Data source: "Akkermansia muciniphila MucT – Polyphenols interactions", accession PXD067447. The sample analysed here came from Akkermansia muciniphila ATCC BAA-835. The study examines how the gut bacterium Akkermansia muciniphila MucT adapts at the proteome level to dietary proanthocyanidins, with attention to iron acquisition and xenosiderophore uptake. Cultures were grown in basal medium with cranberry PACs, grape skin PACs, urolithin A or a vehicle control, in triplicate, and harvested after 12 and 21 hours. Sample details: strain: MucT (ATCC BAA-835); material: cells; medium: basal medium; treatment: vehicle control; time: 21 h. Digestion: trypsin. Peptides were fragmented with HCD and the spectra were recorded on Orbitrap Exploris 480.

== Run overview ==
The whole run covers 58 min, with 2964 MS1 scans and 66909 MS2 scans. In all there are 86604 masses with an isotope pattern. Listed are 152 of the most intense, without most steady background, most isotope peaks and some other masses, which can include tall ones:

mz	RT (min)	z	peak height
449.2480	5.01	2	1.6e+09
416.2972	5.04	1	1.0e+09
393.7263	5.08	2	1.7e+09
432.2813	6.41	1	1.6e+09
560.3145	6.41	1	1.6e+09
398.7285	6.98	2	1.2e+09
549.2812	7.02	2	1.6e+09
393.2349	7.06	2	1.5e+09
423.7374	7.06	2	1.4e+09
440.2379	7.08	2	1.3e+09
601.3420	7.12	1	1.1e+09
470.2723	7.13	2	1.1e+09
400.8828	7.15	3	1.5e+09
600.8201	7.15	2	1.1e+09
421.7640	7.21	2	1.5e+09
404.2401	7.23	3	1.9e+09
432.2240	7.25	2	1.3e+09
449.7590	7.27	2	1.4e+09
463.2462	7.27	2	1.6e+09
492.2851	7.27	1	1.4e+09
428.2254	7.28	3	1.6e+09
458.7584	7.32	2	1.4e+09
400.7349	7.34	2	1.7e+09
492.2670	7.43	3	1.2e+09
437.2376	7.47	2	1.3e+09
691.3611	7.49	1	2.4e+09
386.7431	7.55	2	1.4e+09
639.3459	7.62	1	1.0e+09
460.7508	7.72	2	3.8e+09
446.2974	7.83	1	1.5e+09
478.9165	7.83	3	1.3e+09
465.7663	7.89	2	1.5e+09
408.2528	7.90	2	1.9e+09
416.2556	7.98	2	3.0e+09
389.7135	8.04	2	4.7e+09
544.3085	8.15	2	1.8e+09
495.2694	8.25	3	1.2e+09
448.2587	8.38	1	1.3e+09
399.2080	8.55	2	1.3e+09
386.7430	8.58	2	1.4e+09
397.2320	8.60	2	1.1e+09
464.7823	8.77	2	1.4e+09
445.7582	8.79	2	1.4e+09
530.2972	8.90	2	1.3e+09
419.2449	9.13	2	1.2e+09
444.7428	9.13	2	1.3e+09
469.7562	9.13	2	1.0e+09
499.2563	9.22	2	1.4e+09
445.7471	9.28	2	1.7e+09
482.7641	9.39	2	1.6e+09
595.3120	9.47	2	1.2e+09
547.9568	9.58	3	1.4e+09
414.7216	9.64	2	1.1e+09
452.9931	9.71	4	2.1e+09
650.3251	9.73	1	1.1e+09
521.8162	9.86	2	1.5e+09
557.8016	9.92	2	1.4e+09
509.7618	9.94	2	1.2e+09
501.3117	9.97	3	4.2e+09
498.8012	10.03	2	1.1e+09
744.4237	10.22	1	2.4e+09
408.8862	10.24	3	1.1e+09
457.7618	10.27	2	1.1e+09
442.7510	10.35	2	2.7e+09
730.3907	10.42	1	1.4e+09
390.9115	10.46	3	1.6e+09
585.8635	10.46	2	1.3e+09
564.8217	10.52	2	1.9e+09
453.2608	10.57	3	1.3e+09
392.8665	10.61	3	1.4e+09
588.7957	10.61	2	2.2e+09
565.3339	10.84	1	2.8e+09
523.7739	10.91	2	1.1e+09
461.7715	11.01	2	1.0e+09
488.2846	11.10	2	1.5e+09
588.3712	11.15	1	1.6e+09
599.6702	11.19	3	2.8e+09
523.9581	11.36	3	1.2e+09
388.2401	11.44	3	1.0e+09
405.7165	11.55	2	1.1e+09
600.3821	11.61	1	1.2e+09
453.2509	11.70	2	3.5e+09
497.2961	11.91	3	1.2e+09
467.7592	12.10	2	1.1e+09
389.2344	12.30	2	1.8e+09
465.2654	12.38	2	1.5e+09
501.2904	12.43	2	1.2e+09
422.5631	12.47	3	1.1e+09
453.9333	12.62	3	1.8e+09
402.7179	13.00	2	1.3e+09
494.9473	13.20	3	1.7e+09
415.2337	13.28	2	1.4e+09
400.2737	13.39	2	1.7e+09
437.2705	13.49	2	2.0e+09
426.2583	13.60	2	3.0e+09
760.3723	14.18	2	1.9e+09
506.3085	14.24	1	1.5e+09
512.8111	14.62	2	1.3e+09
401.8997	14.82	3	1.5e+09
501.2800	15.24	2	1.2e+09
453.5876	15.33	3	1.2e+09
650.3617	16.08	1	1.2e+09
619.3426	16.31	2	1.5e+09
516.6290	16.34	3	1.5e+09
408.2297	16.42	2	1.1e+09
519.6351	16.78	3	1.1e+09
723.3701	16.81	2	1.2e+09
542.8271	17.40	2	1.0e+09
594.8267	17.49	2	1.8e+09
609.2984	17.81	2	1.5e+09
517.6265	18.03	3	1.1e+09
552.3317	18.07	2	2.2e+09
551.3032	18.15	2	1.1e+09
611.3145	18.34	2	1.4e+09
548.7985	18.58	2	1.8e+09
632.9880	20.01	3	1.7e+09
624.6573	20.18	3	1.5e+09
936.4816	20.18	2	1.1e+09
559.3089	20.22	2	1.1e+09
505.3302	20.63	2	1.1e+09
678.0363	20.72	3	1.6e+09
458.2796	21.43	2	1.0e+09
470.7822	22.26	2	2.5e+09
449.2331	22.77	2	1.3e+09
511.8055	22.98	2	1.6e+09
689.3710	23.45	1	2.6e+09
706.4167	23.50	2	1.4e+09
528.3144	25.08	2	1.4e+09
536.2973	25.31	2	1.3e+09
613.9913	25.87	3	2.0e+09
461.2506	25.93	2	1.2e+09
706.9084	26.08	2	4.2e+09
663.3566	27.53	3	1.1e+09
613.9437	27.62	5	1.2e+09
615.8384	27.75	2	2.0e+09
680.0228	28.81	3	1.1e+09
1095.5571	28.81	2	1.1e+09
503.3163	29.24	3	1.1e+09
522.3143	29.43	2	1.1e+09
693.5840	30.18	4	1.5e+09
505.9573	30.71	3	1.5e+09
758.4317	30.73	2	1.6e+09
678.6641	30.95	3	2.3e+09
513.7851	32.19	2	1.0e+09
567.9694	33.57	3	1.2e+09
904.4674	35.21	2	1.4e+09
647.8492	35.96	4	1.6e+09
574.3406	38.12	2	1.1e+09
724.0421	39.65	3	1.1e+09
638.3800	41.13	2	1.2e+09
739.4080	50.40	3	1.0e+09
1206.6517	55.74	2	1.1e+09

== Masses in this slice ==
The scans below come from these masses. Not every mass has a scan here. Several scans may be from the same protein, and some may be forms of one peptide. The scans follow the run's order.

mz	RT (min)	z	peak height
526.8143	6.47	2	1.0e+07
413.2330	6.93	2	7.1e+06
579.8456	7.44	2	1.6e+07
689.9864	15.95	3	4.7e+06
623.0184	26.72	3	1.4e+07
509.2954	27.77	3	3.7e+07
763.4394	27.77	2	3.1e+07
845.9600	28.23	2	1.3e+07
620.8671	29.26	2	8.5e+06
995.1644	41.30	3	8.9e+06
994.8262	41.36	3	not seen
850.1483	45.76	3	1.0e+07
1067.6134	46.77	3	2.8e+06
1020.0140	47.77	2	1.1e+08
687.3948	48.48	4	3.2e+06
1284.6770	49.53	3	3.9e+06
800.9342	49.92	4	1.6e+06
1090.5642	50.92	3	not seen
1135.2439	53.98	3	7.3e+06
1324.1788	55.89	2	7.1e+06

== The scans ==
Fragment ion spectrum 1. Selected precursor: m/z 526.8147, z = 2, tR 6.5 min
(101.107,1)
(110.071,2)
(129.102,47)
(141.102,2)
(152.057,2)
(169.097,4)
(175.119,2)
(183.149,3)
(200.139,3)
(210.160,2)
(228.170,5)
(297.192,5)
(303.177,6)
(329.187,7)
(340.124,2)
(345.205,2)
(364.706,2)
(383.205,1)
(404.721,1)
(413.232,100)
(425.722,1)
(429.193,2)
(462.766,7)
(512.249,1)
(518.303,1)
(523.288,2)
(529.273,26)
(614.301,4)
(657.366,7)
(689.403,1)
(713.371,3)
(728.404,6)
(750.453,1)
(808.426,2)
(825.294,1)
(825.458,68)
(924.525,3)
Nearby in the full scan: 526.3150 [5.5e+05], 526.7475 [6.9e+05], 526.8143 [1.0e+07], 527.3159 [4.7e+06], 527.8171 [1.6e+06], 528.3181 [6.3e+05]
Annotated peaks:
y7 2+: 413.232
y7: 825.458
y4: 529.273
y5 2+: 329.187
y5: 657.366
y8 2+: 462.766
y6: 728.404
y2: 303.177
PAK internal: 297.192
b2: 228.170
PA internal: 169.097
y8: 924.525
AK internal: 200.139
y1: 175.119
PA-CO internal: 141.102
y6 2+: 364.706
b2-H2O: 210.160
PAKPE internal: 523.288
y7-NH3: 808.426
a1: 101.107
prec-NH3 2+: 518.303
y7-NH3 2+: 404.721
y4-NH3: 512.249
b7: 750.453
Sequence: KVPAKPEQR
Certainty: 99%
Protein: Pyrophosphate--fructose 6-phosphate 1-phosphotransferase (pfp, B2UM45)

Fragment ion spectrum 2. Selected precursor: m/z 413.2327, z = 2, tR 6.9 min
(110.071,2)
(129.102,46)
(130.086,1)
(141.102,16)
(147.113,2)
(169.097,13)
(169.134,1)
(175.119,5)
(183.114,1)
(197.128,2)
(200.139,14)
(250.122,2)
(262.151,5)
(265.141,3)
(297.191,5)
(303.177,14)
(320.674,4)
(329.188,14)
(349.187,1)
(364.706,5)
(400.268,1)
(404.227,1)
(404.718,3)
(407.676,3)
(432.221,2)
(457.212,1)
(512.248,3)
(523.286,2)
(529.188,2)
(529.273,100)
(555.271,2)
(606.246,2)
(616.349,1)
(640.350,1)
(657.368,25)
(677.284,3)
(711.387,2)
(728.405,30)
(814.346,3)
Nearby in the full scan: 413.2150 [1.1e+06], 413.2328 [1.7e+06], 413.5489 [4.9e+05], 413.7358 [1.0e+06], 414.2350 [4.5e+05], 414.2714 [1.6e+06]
Relative to scan 1, the neutral mass is about 227.16 Da lighter. The peaks in common include scan 1's y1, y2, y4, y5, y5 2+, y6 and y6 2+. Moved by the same mass: that scan's b7 to 523.286 (b5 here).
Annotated peaks:
y4: 529.273
y6: 728.405
y5: 657.368
a2: 141.102
y5 2+: 329.188
y2: 303.177
AK internal: 200.139
b2: 169.097
y1: 175.119
y6 2+: 364.706
b3: 297.191
b5 2+: 262.151
y5-NH3 2+: 320.674
y4-NH3: 512.248
y4 2+: 265.141
prec-NH3 2+: 404.718
y3: 432.221
b5: 523.286
prec-H2O 2+: 404.227
Sequence: PAKPEQR
Certainty: 99%
Protein: Pyrophosphate--fructose 6-phosphate 1-phosphotransferase (pfp, B2UM45)

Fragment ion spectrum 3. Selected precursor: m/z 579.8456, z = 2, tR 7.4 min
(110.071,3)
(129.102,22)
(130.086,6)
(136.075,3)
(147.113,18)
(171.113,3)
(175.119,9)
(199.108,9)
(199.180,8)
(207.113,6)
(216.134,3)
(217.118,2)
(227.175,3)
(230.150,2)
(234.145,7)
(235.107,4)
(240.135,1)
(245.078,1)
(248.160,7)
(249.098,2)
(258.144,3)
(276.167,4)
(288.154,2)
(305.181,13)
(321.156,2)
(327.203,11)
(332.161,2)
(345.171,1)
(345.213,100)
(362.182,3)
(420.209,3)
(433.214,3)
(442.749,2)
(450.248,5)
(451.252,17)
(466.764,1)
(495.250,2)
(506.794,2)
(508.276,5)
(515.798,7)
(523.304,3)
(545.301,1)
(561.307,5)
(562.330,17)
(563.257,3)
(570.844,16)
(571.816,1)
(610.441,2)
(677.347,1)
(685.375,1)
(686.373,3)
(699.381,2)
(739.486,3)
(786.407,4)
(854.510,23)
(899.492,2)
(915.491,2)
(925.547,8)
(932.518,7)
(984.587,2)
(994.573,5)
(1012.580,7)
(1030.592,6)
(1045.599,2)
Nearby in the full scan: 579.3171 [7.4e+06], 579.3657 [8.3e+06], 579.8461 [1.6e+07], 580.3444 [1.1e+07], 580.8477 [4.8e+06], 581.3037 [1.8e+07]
Annotated peaks:
b7: 854.510
y1-H2O: 129.102
y1: 147.113
prec-H2O 2+: 570.844
y3: 305.181
b8: 925.547
a2: 199.180
b9: 1012.580
y2: 234.145
y8: 932.518
y1-NH3: 130.086
b9-H2O: 994.573
y9 2+: 523.304
b2: 227.175
y2-H2O: 216.134
b6: 739.486
y4: 420.209
y3-NH3: 288.154
y8-NH3: 915.491
a9: 984.587
y9: 1045.599
y2-NH3: 217.118
b5: 610.441
b9 2+: 506.794
y8 2+: 466.764
y6: 677.347
Sequence: IIVRKEDASK
Certainty: 99%
Protein: Cupin 2 conserved barrel domain protein (Amuc_0833, B2UQD1)

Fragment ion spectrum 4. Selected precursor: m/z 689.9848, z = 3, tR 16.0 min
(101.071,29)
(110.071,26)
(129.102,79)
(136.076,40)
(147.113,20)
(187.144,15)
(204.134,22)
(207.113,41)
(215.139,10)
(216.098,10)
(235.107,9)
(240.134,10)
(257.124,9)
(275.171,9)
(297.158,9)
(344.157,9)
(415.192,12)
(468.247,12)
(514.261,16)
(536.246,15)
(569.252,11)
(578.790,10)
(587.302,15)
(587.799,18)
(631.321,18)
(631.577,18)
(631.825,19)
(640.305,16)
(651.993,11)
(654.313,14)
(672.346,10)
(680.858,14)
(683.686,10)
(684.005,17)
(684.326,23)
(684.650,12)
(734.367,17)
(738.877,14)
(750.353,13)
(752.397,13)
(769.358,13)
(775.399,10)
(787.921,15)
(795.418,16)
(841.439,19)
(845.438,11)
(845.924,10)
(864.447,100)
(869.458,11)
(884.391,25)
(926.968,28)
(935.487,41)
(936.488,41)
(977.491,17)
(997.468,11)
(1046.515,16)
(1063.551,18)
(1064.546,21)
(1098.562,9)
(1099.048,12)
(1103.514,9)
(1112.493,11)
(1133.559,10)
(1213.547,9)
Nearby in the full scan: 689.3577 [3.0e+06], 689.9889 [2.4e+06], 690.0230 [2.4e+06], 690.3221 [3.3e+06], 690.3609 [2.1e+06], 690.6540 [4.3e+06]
Annotated peaks:
y1-H2O: 129.102
imm(Y): 136.076
imm(H): 110.071
y8: 884.391
y2: 204.134
y1: 147.113
y6: 640.305
b10 2+: 536.246
b14 2+: 750.353
y7: 769.358
b5: 569.252
y9: 997.468
y10: 1112.493
y3: 275.171
y11: 1213.547
Sequence: C(+71.04)ASHVASKTDIDEAYMAGK
Certainty: 65%
Protein: Pyrophosphate--fructose 6-phosphate 1-phosphotransferase (pfp, B2UM45), if the peptide is right

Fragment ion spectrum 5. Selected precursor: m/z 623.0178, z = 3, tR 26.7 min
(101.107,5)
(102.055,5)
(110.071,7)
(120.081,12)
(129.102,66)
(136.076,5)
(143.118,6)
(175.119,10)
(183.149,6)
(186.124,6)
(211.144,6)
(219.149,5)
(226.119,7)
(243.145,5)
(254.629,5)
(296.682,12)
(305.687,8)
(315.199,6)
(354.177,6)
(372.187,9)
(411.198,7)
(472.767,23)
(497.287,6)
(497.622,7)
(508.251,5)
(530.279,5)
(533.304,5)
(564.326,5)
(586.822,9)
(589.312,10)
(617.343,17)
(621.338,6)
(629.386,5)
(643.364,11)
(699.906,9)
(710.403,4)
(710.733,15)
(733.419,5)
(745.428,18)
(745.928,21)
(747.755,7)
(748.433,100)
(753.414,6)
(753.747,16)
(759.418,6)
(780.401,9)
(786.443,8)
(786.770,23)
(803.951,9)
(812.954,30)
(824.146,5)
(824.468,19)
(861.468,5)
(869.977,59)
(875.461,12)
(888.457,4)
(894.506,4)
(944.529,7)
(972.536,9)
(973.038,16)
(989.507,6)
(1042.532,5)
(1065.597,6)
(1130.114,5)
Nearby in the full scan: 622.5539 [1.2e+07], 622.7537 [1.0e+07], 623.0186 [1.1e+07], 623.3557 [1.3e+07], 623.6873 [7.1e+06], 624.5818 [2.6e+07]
Annotated peaks:
y14 2+: 748.433
y16 2+: 869.977
y15 2+: 812.954
y9 2+: 472.767
prec-NH3 3+: 617.343
y12 2+: 643.364
y1: 175.119
y13 2+: 699.906
y11 2+: 586.822
b3: 372.187
y15-H2O 2+: 803.951
b2-NH3: 226.119
y9: 944.529
b3-H2O: 354.177
PL-CO internal: 183.149
PL internal: 211.144
y6 2+: 315.199
y10-NH3: 1042.532
y16-NH3 2+: 861.468
y6: 629.386
y10 2+: 530.279
a1: 101.107
b2: 243.145
imm(E): 102.055
Sequence: KNEPLLLDVTDRAGVAR
Certainty: 99%
Protein: Zinc metalloprotease (Amuc_1558, B2ULJ2)

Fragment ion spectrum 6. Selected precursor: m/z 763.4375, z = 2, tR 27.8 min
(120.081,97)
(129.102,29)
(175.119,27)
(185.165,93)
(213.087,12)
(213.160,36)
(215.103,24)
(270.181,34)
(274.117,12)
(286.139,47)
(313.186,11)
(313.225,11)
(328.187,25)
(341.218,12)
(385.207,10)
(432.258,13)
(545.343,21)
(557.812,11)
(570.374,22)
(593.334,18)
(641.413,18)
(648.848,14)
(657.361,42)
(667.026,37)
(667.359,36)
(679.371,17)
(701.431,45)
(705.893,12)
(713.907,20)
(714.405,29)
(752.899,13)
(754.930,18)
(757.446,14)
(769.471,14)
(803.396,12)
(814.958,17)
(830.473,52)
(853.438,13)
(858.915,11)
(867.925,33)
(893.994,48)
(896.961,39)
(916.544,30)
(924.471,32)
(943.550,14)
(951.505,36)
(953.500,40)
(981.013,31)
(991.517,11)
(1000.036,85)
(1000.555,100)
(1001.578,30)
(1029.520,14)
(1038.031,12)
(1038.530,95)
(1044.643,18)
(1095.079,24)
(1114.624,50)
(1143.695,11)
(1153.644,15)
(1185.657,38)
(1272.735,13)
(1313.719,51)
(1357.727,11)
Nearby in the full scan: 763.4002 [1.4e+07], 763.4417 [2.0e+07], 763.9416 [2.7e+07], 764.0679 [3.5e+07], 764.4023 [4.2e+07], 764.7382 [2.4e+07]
Annotated peaks:
a2: 185.165
y7: 830.473
y13: 1313.719
y10: 1114.624
EGV internal: 286.139
y6: 701.431
y13 2+: 657.361
y11: 1185.657
b2: 213.160
b3: 270.181
y14 2+ 13C: 714.405
y1: 175.119
y4: 545.343
y14 2+: 713.907
prec-NH3 2+: 754.930
y11 2+: 593.334
b8-NH3: 679.371
y13-NH3 2+: 648.848
y8: 943.550
y3: 432.258
b4: 341.218
LGAA internal: 313.186
y10 2+: 557.812
a4: 313.225
Sequence: VLGAANGIEGVLKER
Certainty: 99%
Protein: Pyrophosphate--fructose 6-phosphate 1-phosphotransferase (pfp, B2UM45)
Probable co-eluting peptide: GSFPDSADLQEVKFQAPVKAR/3 at m/z 764.07, with y5 570.374, y6 641.413, y7 769.471, y10 1143.695, y11 1272.735

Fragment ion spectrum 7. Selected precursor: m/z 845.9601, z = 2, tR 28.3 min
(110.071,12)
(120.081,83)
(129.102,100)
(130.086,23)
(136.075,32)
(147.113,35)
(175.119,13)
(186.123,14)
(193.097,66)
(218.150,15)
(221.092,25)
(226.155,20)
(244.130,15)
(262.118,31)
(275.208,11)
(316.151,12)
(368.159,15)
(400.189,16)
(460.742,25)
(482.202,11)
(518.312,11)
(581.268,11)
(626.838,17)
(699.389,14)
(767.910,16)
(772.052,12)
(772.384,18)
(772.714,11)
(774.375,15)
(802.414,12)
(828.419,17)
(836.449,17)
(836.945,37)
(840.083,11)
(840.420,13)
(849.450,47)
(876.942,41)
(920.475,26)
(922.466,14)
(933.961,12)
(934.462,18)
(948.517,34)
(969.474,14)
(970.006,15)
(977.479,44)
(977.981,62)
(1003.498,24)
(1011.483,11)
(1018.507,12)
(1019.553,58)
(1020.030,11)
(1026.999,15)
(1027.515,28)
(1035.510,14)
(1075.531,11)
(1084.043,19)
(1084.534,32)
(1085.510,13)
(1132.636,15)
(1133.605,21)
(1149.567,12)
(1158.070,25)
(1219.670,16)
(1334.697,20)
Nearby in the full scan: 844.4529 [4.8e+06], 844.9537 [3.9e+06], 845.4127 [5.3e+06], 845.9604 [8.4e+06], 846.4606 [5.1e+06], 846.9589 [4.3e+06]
Annotated peaks:
a2: 129.102
y10: 1019.553
y8: 849.450
prec-H2O 2+: 836.945
y1: 147.113
y9: 948.517
y1-NH3: 130.086
y13: 1334.697
y12: 1219.670
y15 2+: 767.910
y11: 1132.636
b3: 244.130
y2: 218.150
SLD internal: 316.151
Sequence: GVSLDSLAVGEKSMVAK
Certainty: 99%
Protein: Cupin 2 conserved barrel domain protein (Amuc_0833, B2UQD1)
Probable co-eluting peptide: GYFNVSNPKDTYLDMRDGWKK/3 at m/z 845.41, with b2 221.092, y2 275.208, b3 368.159, b4 482.202, y4 518.312, b5 581.268, y7 920.475, y8 1035.510

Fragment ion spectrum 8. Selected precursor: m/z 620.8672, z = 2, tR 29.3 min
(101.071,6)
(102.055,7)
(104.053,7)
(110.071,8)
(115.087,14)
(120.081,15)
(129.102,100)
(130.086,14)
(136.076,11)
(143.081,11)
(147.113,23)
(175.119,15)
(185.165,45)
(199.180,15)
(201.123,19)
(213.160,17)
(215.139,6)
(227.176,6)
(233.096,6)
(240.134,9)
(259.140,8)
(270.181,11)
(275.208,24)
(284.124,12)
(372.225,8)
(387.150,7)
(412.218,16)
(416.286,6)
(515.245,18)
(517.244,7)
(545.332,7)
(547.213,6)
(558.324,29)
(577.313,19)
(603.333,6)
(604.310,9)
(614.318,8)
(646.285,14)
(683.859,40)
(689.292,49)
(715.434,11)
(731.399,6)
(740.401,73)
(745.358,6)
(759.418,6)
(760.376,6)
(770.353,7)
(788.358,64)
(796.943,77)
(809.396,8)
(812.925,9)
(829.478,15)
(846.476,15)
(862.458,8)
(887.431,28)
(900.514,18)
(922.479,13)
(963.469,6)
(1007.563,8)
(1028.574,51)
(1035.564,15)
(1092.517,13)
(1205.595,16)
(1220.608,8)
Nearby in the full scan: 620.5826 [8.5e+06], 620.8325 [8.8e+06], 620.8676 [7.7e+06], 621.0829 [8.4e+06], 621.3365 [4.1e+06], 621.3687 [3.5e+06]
Against scan 6, this peptide measures about 285.14 Da lighter. The peaks in common include scan 6's b2 and b3. Moved by the same mass: that scan's y3 to 147.113 (y1 here), y6 to 416.286 (y4 here), y7 to 545.332 (y5 here), y10 to 829.478 (y8 here), y11 to 900.514 (y9 here).
Annotated peaks:
y1-H2O: 129.102
y11: 1028.574
a2: 185.165
y1: 147.113
y9: 900.514
b2: 213.160
y8: 829.478
y1-NH3: 130.086
y7: 715.434
b3: 270.181
y5: 545.332
imm(E): 102.055
y4: 416.286
Sequence: VLGAANGIEGVLK
Certainty: 99%
Protein: Pyrophosphate--fructose 6-phosphate 1-phosphotransferase (pfp, B2UM45)

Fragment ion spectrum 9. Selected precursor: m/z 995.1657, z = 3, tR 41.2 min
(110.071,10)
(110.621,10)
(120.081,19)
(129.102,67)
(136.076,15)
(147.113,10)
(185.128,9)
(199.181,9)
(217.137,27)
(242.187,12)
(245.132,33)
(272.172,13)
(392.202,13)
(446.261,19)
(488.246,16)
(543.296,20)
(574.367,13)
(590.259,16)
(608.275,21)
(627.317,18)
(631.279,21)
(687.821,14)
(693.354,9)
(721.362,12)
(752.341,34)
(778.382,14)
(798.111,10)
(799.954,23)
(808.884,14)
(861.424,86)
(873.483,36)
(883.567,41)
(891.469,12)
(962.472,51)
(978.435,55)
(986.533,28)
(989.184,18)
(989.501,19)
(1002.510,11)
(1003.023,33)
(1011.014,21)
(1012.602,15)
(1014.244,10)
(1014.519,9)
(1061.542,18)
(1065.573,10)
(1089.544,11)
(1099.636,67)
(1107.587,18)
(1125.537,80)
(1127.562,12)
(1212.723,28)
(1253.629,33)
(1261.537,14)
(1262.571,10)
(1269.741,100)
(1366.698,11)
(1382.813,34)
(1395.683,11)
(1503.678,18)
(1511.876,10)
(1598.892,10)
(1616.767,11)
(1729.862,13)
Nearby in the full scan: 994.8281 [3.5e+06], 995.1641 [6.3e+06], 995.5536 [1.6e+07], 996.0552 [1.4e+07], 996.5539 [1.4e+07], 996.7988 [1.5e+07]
Annotated peaks:
y9: 861.424
y11: 1125.537
b8: 978.435
y10: 962.472
b13 2+: 752.341
y12: 1253.629
y19 2+: 1003.023
b11 2+: 631.279
b17 2+: 1011.014
imm(F): 120.081
y12 2+: 627.317
b13: 1503.678
imm(Y): 136.076
b12 2+: 687.821
b14 2+: 808.884
b15: 1729.862
LK internal: 242.187
b14: 1616.767
b26-H2O 2+: 1395.683
AL internal: 185.128
Sequence: LFDMAREDPGELELLKYTPASALGSCR as its M+1 isotope
Certainty: 90%
Protein: Pyrophosphate--fructose 6-phosphate 1-phosphotransferase (pfp, B2UM45)

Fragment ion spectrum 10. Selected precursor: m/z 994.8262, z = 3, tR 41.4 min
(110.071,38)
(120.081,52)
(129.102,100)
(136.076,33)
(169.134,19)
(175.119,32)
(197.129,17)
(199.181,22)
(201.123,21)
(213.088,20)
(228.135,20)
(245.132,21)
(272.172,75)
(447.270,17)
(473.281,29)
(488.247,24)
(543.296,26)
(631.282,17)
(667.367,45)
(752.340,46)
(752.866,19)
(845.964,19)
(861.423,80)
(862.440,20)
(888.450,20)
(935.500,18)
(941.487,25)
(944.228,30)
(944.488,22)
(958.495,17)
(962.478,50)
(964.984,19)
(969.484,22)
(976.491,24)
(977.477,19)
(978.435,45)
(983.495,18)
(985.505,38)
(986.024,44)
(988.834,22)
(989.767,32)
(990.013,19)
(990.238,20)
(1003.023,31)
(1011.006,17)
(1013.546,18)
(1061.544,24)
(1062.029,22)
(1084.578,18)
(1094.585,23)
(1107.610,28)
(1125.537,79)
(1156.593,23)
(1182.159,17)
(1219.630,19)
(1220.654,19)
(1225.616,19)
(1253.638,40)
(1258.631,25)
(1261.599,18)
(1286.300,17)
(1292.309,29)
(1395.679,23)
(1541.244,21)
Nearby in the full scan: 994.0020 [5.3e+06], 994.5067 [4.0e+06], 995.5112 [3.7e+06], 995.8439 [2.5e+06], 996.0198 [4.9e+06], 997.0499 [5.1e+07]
Annotated peaks:
y9: 861.423
y11: 1125.537
imm(F): 120.081
y10: 962.478
b13 2+: 752.340
b8: 978.435
y12: 1253.638
imm(Y): 136.076
y1: 175.119
y19 2+: 1003.023
b18 2+: 1061.544
b26-H2O 2+: 1395.679
prec-H2O 3+: 988.834
b17 2+: 1011.006
b11 2+: 631.282
Sequence: LFDMAREDPGELELLKYTPASALGSCR
Certainty: 90%
Protein: Pyrophosphate--fructose 6-phosphate 1-phosphotransferase (pfp, B2UM45)

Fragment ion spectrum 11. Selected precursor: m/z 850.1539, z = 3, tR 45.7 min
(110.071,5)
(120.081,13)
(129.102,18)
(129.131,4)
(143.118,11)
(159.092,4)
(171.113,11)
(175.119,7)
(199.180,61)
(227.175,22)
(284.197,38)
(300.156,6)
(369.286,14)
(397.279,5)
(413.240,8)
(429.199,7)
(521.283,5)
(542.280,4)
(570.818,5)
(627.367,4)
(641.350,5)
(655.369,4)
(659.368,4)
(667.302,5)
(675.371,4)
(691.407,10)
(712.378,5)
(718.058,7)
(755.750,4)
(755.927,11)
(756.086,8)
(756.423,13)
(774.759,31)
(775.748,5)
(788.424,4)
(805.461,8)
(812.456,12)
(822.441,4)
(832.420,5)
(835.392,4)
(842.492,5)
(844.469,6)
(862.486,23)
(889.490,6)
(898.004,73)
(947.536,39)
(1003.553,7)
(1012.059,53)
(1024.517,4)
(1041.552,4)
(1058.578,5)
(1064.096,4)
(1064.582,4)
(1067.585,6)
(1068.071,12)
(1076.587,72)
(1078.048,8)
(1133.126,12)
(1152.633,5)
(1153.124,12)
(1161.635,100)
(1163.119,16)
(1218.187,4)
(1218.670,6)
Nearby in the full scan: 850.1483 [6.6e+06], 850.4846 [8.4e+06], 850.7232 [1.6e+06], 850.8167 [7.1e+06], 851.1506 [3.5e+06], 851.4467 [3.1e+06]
Annotated peaks:
y20 2+: 1161.635
y15 2+: 898.004
y18 2+: 1076.587
a2: 199.180
y17 2+: 1012.059
y16 2+: 947.536
b3: 284.197
y20 3+: 774.759
y14 2+: 862.486
b2: 227.175
a4: 369.286
y19 3+ 13C2: 756.423
y18-NH3 2+: 1068.071
y20-NH3 2+: 1153.124
y21 3+: 812.456
y19 2+: 1133.126
IG internal: 171.113
IG-CO internal: 143.118
y12 2+: 755.927
y11 2+: 691.407
y19 3+ 13C: 756.086
y13 2+: 805.461
IGLE internal: 413.240
y17-NH3 2+: 1003.553
GLEE internal: 429.199
y1: 175.119
GLE internal: 300.156
y18-H2O 2+: 1067.585
y15-NH3 2+: 889.490
prec-NH3 3+: 844.469
y8 2+: 521.283
b4: 397.279
y9 2+: 570.818
y20-H2O 2+: 1152.633
y19 3+: 755.750
y10 2+: 627.367
y5: 659.368
b6: 655.369
imm(W): 159.092
y21 2+: 1218.187
y8: 1041.552
Sequence: LIGLEEVANVEKLVPREWINAR
Certainty: 90%
Protein: Pyrophosphate--fructose 6-phosphate 1-phosphotransferase (pfp, B2UM45)

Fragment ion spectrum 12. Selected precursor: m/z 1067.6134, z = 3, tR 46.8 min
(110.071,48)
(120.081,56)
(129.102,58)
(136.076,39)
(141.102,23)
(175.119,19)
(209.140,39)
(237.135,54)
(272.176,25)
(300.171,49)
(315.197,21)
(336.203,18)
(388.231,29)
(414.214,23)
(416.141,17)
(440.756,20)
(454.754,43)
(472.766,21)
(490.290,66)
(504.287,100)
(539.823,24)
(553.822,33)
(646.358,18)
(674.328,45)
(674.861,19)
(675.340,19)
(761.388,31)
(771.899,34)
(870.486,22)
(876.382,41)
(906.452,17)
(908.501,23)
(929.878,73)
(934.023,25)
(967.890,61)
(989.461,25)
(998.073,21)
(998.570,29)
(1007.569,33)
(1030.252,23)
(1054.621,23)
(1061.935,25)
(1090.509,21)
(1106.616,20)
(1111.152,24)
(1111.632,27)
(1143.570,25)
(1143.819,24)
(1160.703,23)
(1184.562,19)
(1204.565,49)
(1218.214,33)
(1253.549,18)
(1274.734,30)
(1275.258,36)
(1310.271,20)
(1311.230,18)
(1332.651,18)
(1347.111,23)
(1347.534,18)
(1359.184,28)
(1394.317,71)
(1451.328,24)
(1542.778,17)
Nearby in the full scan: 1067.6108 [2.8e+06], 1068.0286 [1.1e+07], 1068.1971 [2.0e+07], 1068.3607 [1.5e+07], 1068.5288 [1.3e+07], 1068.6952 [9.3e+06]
Compared with scan 5, the neutral mass is about 1333.79 Da heavier. Recurring here: that scan's y1, y6 2+ and y9 2+. Shifted by that mass, divided by the ion's charge: scan 5's y12 2+ to 1310.271 (y24 2+ here).
Annotated peaks:
y26 3+: 929.878
y26 2+: 1394.317
y27 3+: 967.890
b2: 300.171
y22 2+: 1218.214
y23 2+: 1274.734
y18 2+ 13C: 998.570
y17 2+: 934.023
prec-NH3 3+: 1061.935
a2: 272.176
y20 2+: 1111.152
y27 2+: 1451.328
b3: 414.214
y21 2+: 1160.703
y19 2+: 1054.621
y6 2+: 315.197
y9 2+: 472.766
y18 2+: 998.073
y24 2+: 1310.271
y1: 175.119
Sequence: LWNPAALDVLLKKNEPLLLDVTDRAGVAR
Certainty: 90%
Protein: Zinc metalloprotease (Amuc_1558, B2ULJ2)

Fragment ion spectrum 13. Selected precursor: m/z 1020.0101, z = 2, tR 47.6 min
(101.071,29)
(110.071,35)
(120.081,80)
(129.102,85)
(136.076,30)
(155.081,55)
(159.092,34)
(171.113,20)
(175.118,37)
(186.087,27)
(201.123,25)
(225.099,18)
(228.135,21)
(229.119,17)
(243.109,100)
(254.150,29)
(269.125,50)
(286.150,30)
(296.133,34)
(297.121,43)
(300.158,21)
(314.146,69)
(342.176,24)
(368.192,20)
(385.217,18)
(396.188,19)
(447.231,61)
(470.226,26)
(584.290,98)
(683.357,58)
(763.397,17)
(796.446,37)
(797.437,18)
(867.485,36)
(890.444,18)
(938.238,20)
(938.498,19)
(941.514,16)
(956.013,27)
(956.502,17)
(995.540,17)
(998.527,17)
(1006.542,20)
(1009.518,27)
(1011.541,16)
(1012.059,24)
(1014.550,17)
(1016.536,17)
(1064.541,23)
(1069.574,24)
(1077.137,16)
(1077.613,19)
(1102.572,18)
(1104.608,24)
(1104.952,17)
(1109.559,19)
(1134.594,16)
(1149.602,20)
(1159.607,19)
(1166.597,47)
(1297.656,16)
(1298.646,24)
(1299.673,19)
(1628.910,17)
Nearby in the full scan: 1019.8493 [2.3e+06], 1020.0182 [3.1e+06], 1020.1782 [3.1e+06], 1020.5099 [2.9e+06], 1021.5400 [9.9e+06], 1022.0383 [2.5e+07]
Annotated peaks: none made
Sequence: no confident match

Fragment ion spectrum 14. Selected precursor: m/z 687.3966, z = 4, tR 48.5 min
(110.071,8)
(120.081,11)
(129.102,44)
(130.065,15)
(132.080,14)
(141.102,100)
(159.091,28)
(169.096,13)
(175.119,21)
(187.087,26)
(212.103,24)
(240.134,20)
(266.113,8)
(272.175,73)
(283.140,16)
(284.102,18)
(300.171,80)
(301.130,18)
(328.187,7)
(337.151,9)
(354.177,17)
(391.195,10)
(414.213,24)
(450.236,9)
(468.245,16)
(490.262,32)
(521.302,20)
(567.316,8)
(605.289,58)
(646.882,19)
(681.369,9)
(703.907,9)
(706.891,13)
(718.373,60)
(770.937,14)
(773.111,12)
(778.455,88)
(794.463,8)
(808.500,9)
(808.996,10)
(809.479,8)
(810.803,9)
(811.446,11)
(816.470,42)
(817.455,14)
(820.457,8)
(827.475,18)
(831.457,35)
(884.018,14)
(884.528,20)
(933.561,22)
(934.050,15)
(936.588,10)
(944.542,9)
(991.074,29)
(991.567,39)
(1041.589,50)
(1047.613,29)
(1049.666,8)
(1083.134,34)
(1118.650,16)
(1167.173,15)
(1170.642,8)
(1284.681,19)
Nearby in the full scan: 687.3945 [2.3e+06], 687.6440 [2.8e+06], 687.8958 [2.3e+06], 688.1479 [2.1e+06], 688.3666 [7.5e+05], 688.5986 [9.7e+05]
Compared with scan 12, the neutral mass is about 454.26 Da lighter. Shared peaks include that scan's b2, b3 and y1. Moved by the same mass, divided by the ion's charge: scan 12's y17 2+ to 706.891 (y12 2+ here), y18 2+ to 770.937 (y13 2+ here), y19 2+ to 827.475 (y14 2+ here), y20 2+ to 884.018 (y15 2+ here), y21 2+ to 933.561 (y16 2+ here).
Annotated peaks:
PA-CO internal: 141.102
y21 3+: 778.455
b2: 300.171
a2: 272.175
y6: 718.373
y5: 605.289
y9: 1041.589
y22 3+: 816.470
y17 2+ 13C: 991.567
y7: 831.457
y19 2+: 1083.134
y4: 490.262
y17 2+: 991.074
y18 2+: 1047.613
imm(W): 159.091
NP internal: 212.103
b3: 414.213
y16 2+: 933.561
y1: 175.119
y15 2+ 13C: 884.528
PAA internal: 240.134
y9 2+: 521.302
y11: 1284.681
WN internal: 301.130
y14 2+: 827.475
NPAA internal: 354.177
PAALD internal: 468.245
NPA internal: 283.140
y20 2+: 1118.650
y21 2+: 1167.173
y15 2+: 884.018
y13 2+: 770.937
PA internal: 169.096
y12 2+: 706.891
y3: 391.195
y8: 944.542
PAALDV internal: 567.316
y10: 1170.642
LDV internal: 328.187
Sequence: LWNPAALDVLLKKNEPLLLDVTDR
Certainty: 99%
Protein: Zinc metalloprotease (Amuc_1558, B2ULJ2)

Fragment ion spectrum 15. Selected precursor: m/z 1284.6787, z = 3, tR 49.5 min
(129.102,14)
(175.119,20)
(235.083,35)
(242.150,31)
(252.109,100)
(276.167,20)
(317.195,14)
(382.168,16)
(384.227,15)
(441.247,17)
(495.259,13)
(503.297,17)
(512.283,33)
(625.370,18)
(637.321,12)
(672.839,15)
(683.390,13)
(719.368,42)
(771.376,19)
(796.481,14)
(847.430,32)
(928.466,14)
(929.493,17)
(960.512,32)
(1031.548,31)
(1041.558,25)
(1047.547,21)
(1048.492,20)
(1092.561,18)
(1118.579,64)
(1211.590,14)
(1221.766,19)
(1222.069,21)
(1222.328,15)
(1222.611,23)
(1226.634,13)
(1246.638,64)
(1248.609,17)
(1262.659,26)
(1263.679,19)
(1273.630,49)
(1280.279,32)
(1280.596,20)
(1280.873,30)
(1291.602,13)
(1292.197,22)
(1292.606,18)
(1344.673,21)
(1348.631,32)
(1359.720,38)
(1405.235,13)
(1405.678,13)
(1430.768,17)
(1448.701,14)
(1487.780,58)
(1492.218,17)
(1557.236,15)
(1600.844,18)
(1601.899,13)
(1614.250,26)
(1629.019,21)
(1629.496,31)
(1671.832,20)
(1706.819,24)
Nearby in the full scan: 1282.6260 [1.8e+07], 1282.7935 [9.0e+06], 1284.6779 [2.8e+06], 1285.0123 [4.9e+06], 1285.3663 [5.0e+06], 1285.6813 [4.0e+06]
Annotated peaks:
y10: 1118.579
y11: 1246.638
y14: 1487.780
y6: 719.368
y12: 1359.720
b10-H2O 2+: 512.283
y7: 847.430
y8: 960.512
y9: 1031.548
ALG internal: 242.150
b10: 1041.558
b22 2+: 1047.547
y1: 175.119
y2: 276.167
y13: 1430.768
y4: 503.297
b9: 928.466
b12: 1226.634
Sequence: MNPLKGACIIGQSGGPTAVINASALGAIQSALQSEQVTR
Certainty: 90%
Protein: Pyrophosphate--fructose 6-phosphate 1-phosphotransferase (pfp, B2UM45)

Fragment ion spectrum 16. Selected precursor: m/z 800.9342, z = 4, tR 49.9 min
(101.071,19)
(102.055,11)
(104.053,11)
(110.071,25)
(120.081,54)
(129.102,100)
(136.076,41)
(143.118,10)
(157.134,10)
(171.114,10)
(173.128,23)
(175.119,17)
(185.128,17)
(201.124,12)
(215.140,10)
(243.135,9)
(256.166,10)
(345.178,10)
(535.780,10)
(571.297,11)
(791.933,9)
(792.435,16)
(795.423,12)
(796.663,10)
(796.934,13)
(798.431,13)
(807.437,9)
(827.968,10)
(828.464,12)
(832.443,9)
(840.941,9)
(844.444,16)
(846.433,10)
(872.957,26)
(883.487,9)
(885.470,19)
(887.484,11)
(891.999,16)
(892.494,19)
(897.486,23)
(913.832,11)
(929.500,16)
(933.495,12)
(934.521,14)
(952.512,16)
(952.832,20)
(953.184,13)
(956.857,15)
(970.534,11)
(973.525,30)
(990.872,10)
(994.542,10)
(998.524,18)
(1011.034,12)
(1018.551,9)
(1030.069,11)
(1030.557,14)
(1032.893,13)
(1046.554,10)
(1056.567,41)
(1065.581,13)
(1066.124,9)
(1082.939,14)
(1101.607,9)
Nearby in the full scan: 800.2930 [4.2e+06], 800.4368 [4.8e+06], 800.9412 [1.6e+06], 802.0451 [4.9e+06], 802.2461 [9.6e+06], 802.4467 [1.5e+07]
Annotated peaks: none made
Sequence: not identified

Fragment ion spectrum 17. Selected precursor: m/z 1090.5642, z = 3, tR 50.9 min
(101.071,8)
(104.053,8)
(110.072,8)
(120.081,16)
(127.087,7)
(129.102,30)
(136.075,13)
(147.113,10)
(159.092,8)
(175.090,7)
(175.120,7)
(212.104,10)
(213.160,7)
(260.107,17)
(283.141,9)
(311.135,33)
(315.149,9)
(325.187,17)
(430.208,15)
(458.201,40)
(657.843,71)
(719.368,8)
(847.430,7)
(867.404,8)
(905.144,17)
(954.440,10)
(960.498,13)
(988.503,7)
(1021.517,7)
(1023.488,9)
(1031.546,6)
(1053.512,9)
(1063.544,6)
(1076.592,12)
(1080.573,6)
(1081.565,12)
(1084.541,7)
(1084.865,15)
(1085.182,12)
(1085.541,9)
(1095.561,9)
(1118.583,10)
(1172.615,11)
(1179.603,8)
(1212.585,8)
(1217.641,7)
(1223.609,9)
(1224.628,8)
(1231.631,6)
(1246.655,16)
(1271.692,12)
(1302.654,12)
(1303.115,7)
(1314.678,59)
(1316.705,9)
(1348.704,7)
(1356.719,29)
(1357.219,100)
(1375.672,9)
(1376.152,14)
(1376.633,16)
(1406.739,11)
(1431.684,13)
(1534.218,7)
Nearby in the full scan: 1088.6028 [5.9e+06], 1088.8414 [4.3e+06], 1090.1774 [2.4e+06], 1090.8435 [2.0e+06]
Annotated peaks:
y11: 1246.655
y8: 960.498
y29 2+: 1406.739
y10: 1118.583
y6: 719.368
a2: 101.071
b14: 1212.585
y7: 847.430
y1: 175.120
prec-H2O 3+: 1084.541
y9: 1031.546
Sequence: GACIIGQSGGPTAVIN(+0.98)ASALGAIQSALQSEQVTR
Certainty: 45%
Runners-up: GACIIGQ(+0.98)SGGPTAVINASALGAIQSALQSEQVTR 25%
Protein: Pyrophosphate--fructose 6-phosphate 1-phosphotransferase (pfp, B2UM45), if the peptide is right

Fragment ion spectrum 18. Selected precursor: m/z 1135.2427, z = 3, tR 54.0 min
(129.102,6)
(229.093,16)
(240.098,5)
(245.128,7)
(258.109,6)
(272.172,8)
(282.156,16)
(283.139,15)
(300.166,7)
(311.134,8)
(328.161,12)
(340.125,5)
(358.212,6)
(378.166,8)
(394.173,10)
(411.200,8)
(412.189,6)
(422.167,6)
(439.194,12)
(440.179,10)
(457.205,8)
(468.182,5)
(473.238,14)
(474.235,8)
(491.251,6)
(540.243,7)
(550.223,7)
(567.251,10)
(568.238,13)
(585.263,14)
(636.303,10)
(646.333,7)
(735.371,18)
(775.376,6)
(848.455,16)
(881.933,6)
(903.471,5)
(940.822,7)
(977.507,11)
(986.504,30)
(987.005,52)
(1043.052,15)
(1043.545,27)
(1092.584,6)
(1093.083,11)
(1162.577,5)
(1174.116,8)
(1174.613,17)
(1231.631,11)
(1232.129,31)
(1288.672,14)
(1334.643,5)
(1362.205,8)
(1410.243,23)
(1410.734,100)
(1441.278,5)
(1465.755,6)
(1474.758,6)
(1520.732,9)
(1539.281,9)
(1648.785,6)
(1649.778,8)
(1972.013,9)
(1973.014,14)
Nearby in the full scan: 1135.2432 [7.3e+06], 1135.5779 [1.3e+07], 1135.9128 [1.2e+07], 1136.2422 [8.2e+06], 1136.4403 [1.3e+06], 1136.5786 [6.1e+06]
Annotated peaks:
y17 2+ 13C: 987.005
y21 2+ 13C: 1232.129
y17 2+: 986.504
y18 2+ 13C: 1043.545
y24 2+: 1410.243
PFIDYV internal: 735.371
y20 2+ 13C: 1174.613
b3: 229.093
y18 2+: 1043.052
y17 13C: 1973.014
PFID internal: 473.238
b6: 585.263
b6-NH3: 568.238
b5-H2O: 439.194
b4: 328.161
y21 2+: 1231.631
y17-H2O 2+: 977.507
y19 2+ 13C: 1093.083
b5-NH3: 440.179
PFIDY internal: 636.303
b6-H2O: 567.251
y17: 1972.013
y13: 1520.732
y20 2+: 1174.116
b4-NH3: 311.134
y14 13C: 1649.778
b5: 457.205
DYV internal: 378.166
y2: 272.172
y5: 646.333
a4: 300.166
y14: 1648.785
y19 2+: 1092.584
PFI internal: 358.212
y25-NH3 2+: 1465.755
IDYV internal: 491.251
y6: 775.376
y9: 1162.577
y11: 1334.643
y7: 903.471
Sequence: GNGVEQPFIDYVLPLIQGETAMQKEC(+71.04)SLPR
Certainty: 70%
Protein: Pyrophosphate--fructose 6-phosphate 1-phosphotransferase (pfp, B2UM45), if the peptide is right

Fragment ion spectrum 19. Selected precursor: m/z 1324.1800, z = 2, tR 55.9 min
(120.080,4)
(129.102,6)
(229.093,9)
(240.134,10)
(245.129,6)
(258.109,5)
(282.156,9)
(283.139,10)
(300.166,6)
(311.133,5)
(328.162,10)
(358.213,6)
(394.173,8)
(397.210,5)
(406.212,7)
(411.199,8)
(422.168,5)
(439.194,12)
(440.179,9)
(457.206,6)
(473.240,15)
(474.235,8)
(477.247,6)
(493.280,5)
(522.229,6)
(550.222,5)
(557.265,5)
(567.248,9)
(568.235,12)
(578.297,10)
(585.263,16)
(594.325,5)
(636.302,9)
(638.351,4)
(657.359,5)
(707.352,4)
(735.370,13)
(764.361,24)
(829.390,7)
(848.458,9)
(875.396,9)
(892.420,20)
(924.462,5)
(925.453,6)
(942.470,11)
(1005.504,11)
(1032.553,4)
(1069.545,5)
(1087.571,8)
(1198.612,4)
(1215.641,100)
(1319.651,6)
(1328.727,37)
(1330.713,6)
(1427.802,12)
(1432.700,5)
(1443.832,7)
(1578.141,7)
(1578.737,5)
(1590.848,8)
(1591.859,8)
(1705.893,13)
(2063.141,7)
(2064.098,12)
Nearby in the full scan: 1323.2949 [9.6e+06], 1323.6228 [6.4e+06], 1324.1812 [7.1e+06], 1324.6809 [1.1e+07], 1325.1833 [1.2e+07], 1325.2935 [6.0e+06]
Annotated peaks:
y11: 1215.641
y12: 1328.727
y7: 764.361
y8: 892.420
b6: 585.263
PFID internal: 473.240
y15: 1705.893
PFIDYV internal: 735.370
b5-H2O: 439.194
y13: 1427.802
b6-NH3: 568.235
y9: 1005.504
b9: 942.470
b4: 328.162
y5: 578.297
b5-NH3: 440.179
y8-NH3: 875.396
PFIDY internal: 636.302
b6-H2O: 567.248
b3: 229.093
y14 13C: 1591.859
y19-NH3 2+: 1087.571
y14: 1590.848
y3: 406.212
b8: 829.390
PFI internal: 358.213
y1-H2O: 129.102
PF internal: 245.129
b5: 457.206
y4: 477.247
a4: 300.166
b13: 1432.700
b4-NH3: 311.133
a6: 557.265
b9-H2O: 924.462
EQ internal: 258.109
y11-NH3: 1198.612
PLIQGE internal: 638.351
imm(F): 120.080
Sequence: GNGVEQPFIDYVLPLIQGETAMQK
Certainty: 99%
Protein: Pyrophosphate--fructose 6-phosphate 1-phosphotransferase (pfp, B2UM45)

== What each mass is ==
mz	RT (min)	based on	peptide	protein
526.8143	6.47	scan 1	KVPAKPEQR	pfp
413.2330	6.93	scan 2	PAKPEQR	pfp
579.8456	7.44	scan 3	IIVRKEDASK	Cupin 2 conserved barrel domain protein (B2UQD1)
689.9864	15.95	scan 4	C(+71.04)ASHVASKTDIDEAYMAGK (uncertain)	pfp, if the peptide is right
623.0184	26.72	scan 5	KNEPLLLDVTDRAGVAR	Zinc metalloprotease (B2ULJ2)
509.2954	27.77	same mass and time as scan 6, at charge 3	VLGAANGIEGVLKER	pfp
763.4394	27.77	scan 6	VLGAANGIEGVLKER	pfp
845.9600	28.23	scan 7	GVSLDSLAVGEKSMVAK	Cupin 2 conserved barrel domain protein (B2UQD1)
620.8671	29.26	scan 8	VLGAANGIEGVLK	pfp
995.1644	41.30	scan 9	LFDMAREDPGELELLKYTPASALGSCR as its M+1 isotope	pfp
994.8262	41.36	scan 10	LFDMAREDPGELELLKYTPASALGSCR	pfp
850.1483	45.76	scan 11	LIGLEEVANVEKLVPREWINAR	pfp
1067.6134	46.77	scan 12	LWNPAALDVLLKKNEPLLLDVTDRAGVAR	Zinc metalloprotease (B2ULJ2)
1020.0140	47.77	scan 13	unassigned	-
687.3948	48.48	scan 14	LWNPAALDVLLKKNEPLLLDVTDR	Zinc metalloprotease (B2ULJ2)
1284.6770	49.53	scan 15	MNPLKGACIIGQSGGPTAVINASALGAIQSALQSEQVTR	pfp
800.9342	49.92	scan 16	unassigned	-
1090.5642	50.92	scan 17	GACIIGQSGGPTAVIN(+0.98)ASALGAIQSALQSEQVTR (only a guess)	pfp, if the peptide is right
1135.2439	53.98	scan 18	GNGVEQPFIDYVLPLIQGETAMQKEC(+71.04)SLPR (uncertain)	pfp, if the peptide is right
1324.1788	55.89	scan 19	GNGVEQPFIDYVLPLIQGETAMQK	pfp

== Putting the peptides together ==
- Scans 1, 2, 6, 8, 9, 10, 11, 15 and 19: 8 peptides of Pyrophosphate--fructose 6-phosphate 1-phosphotransferase (pfp, B2UM45). These scans cover residues 1-81, 349-394 and 406-414 of its 414 residues. Scans 4, 17 and 18 may belong here too.
- Scans 3 and 7: 2 peptides of Cupin 2 conserved barrel domain protein (Amuc_0833, B2UQD1). These scans cover residues 9-18 and 23-39 of its 117 residues.
- Scans 5, 12 and 14: 3 peptides of Zinc metalloprotease (Amuc_1558, B2ULJ2). These scans cover residues 264-292 of its 481 residues.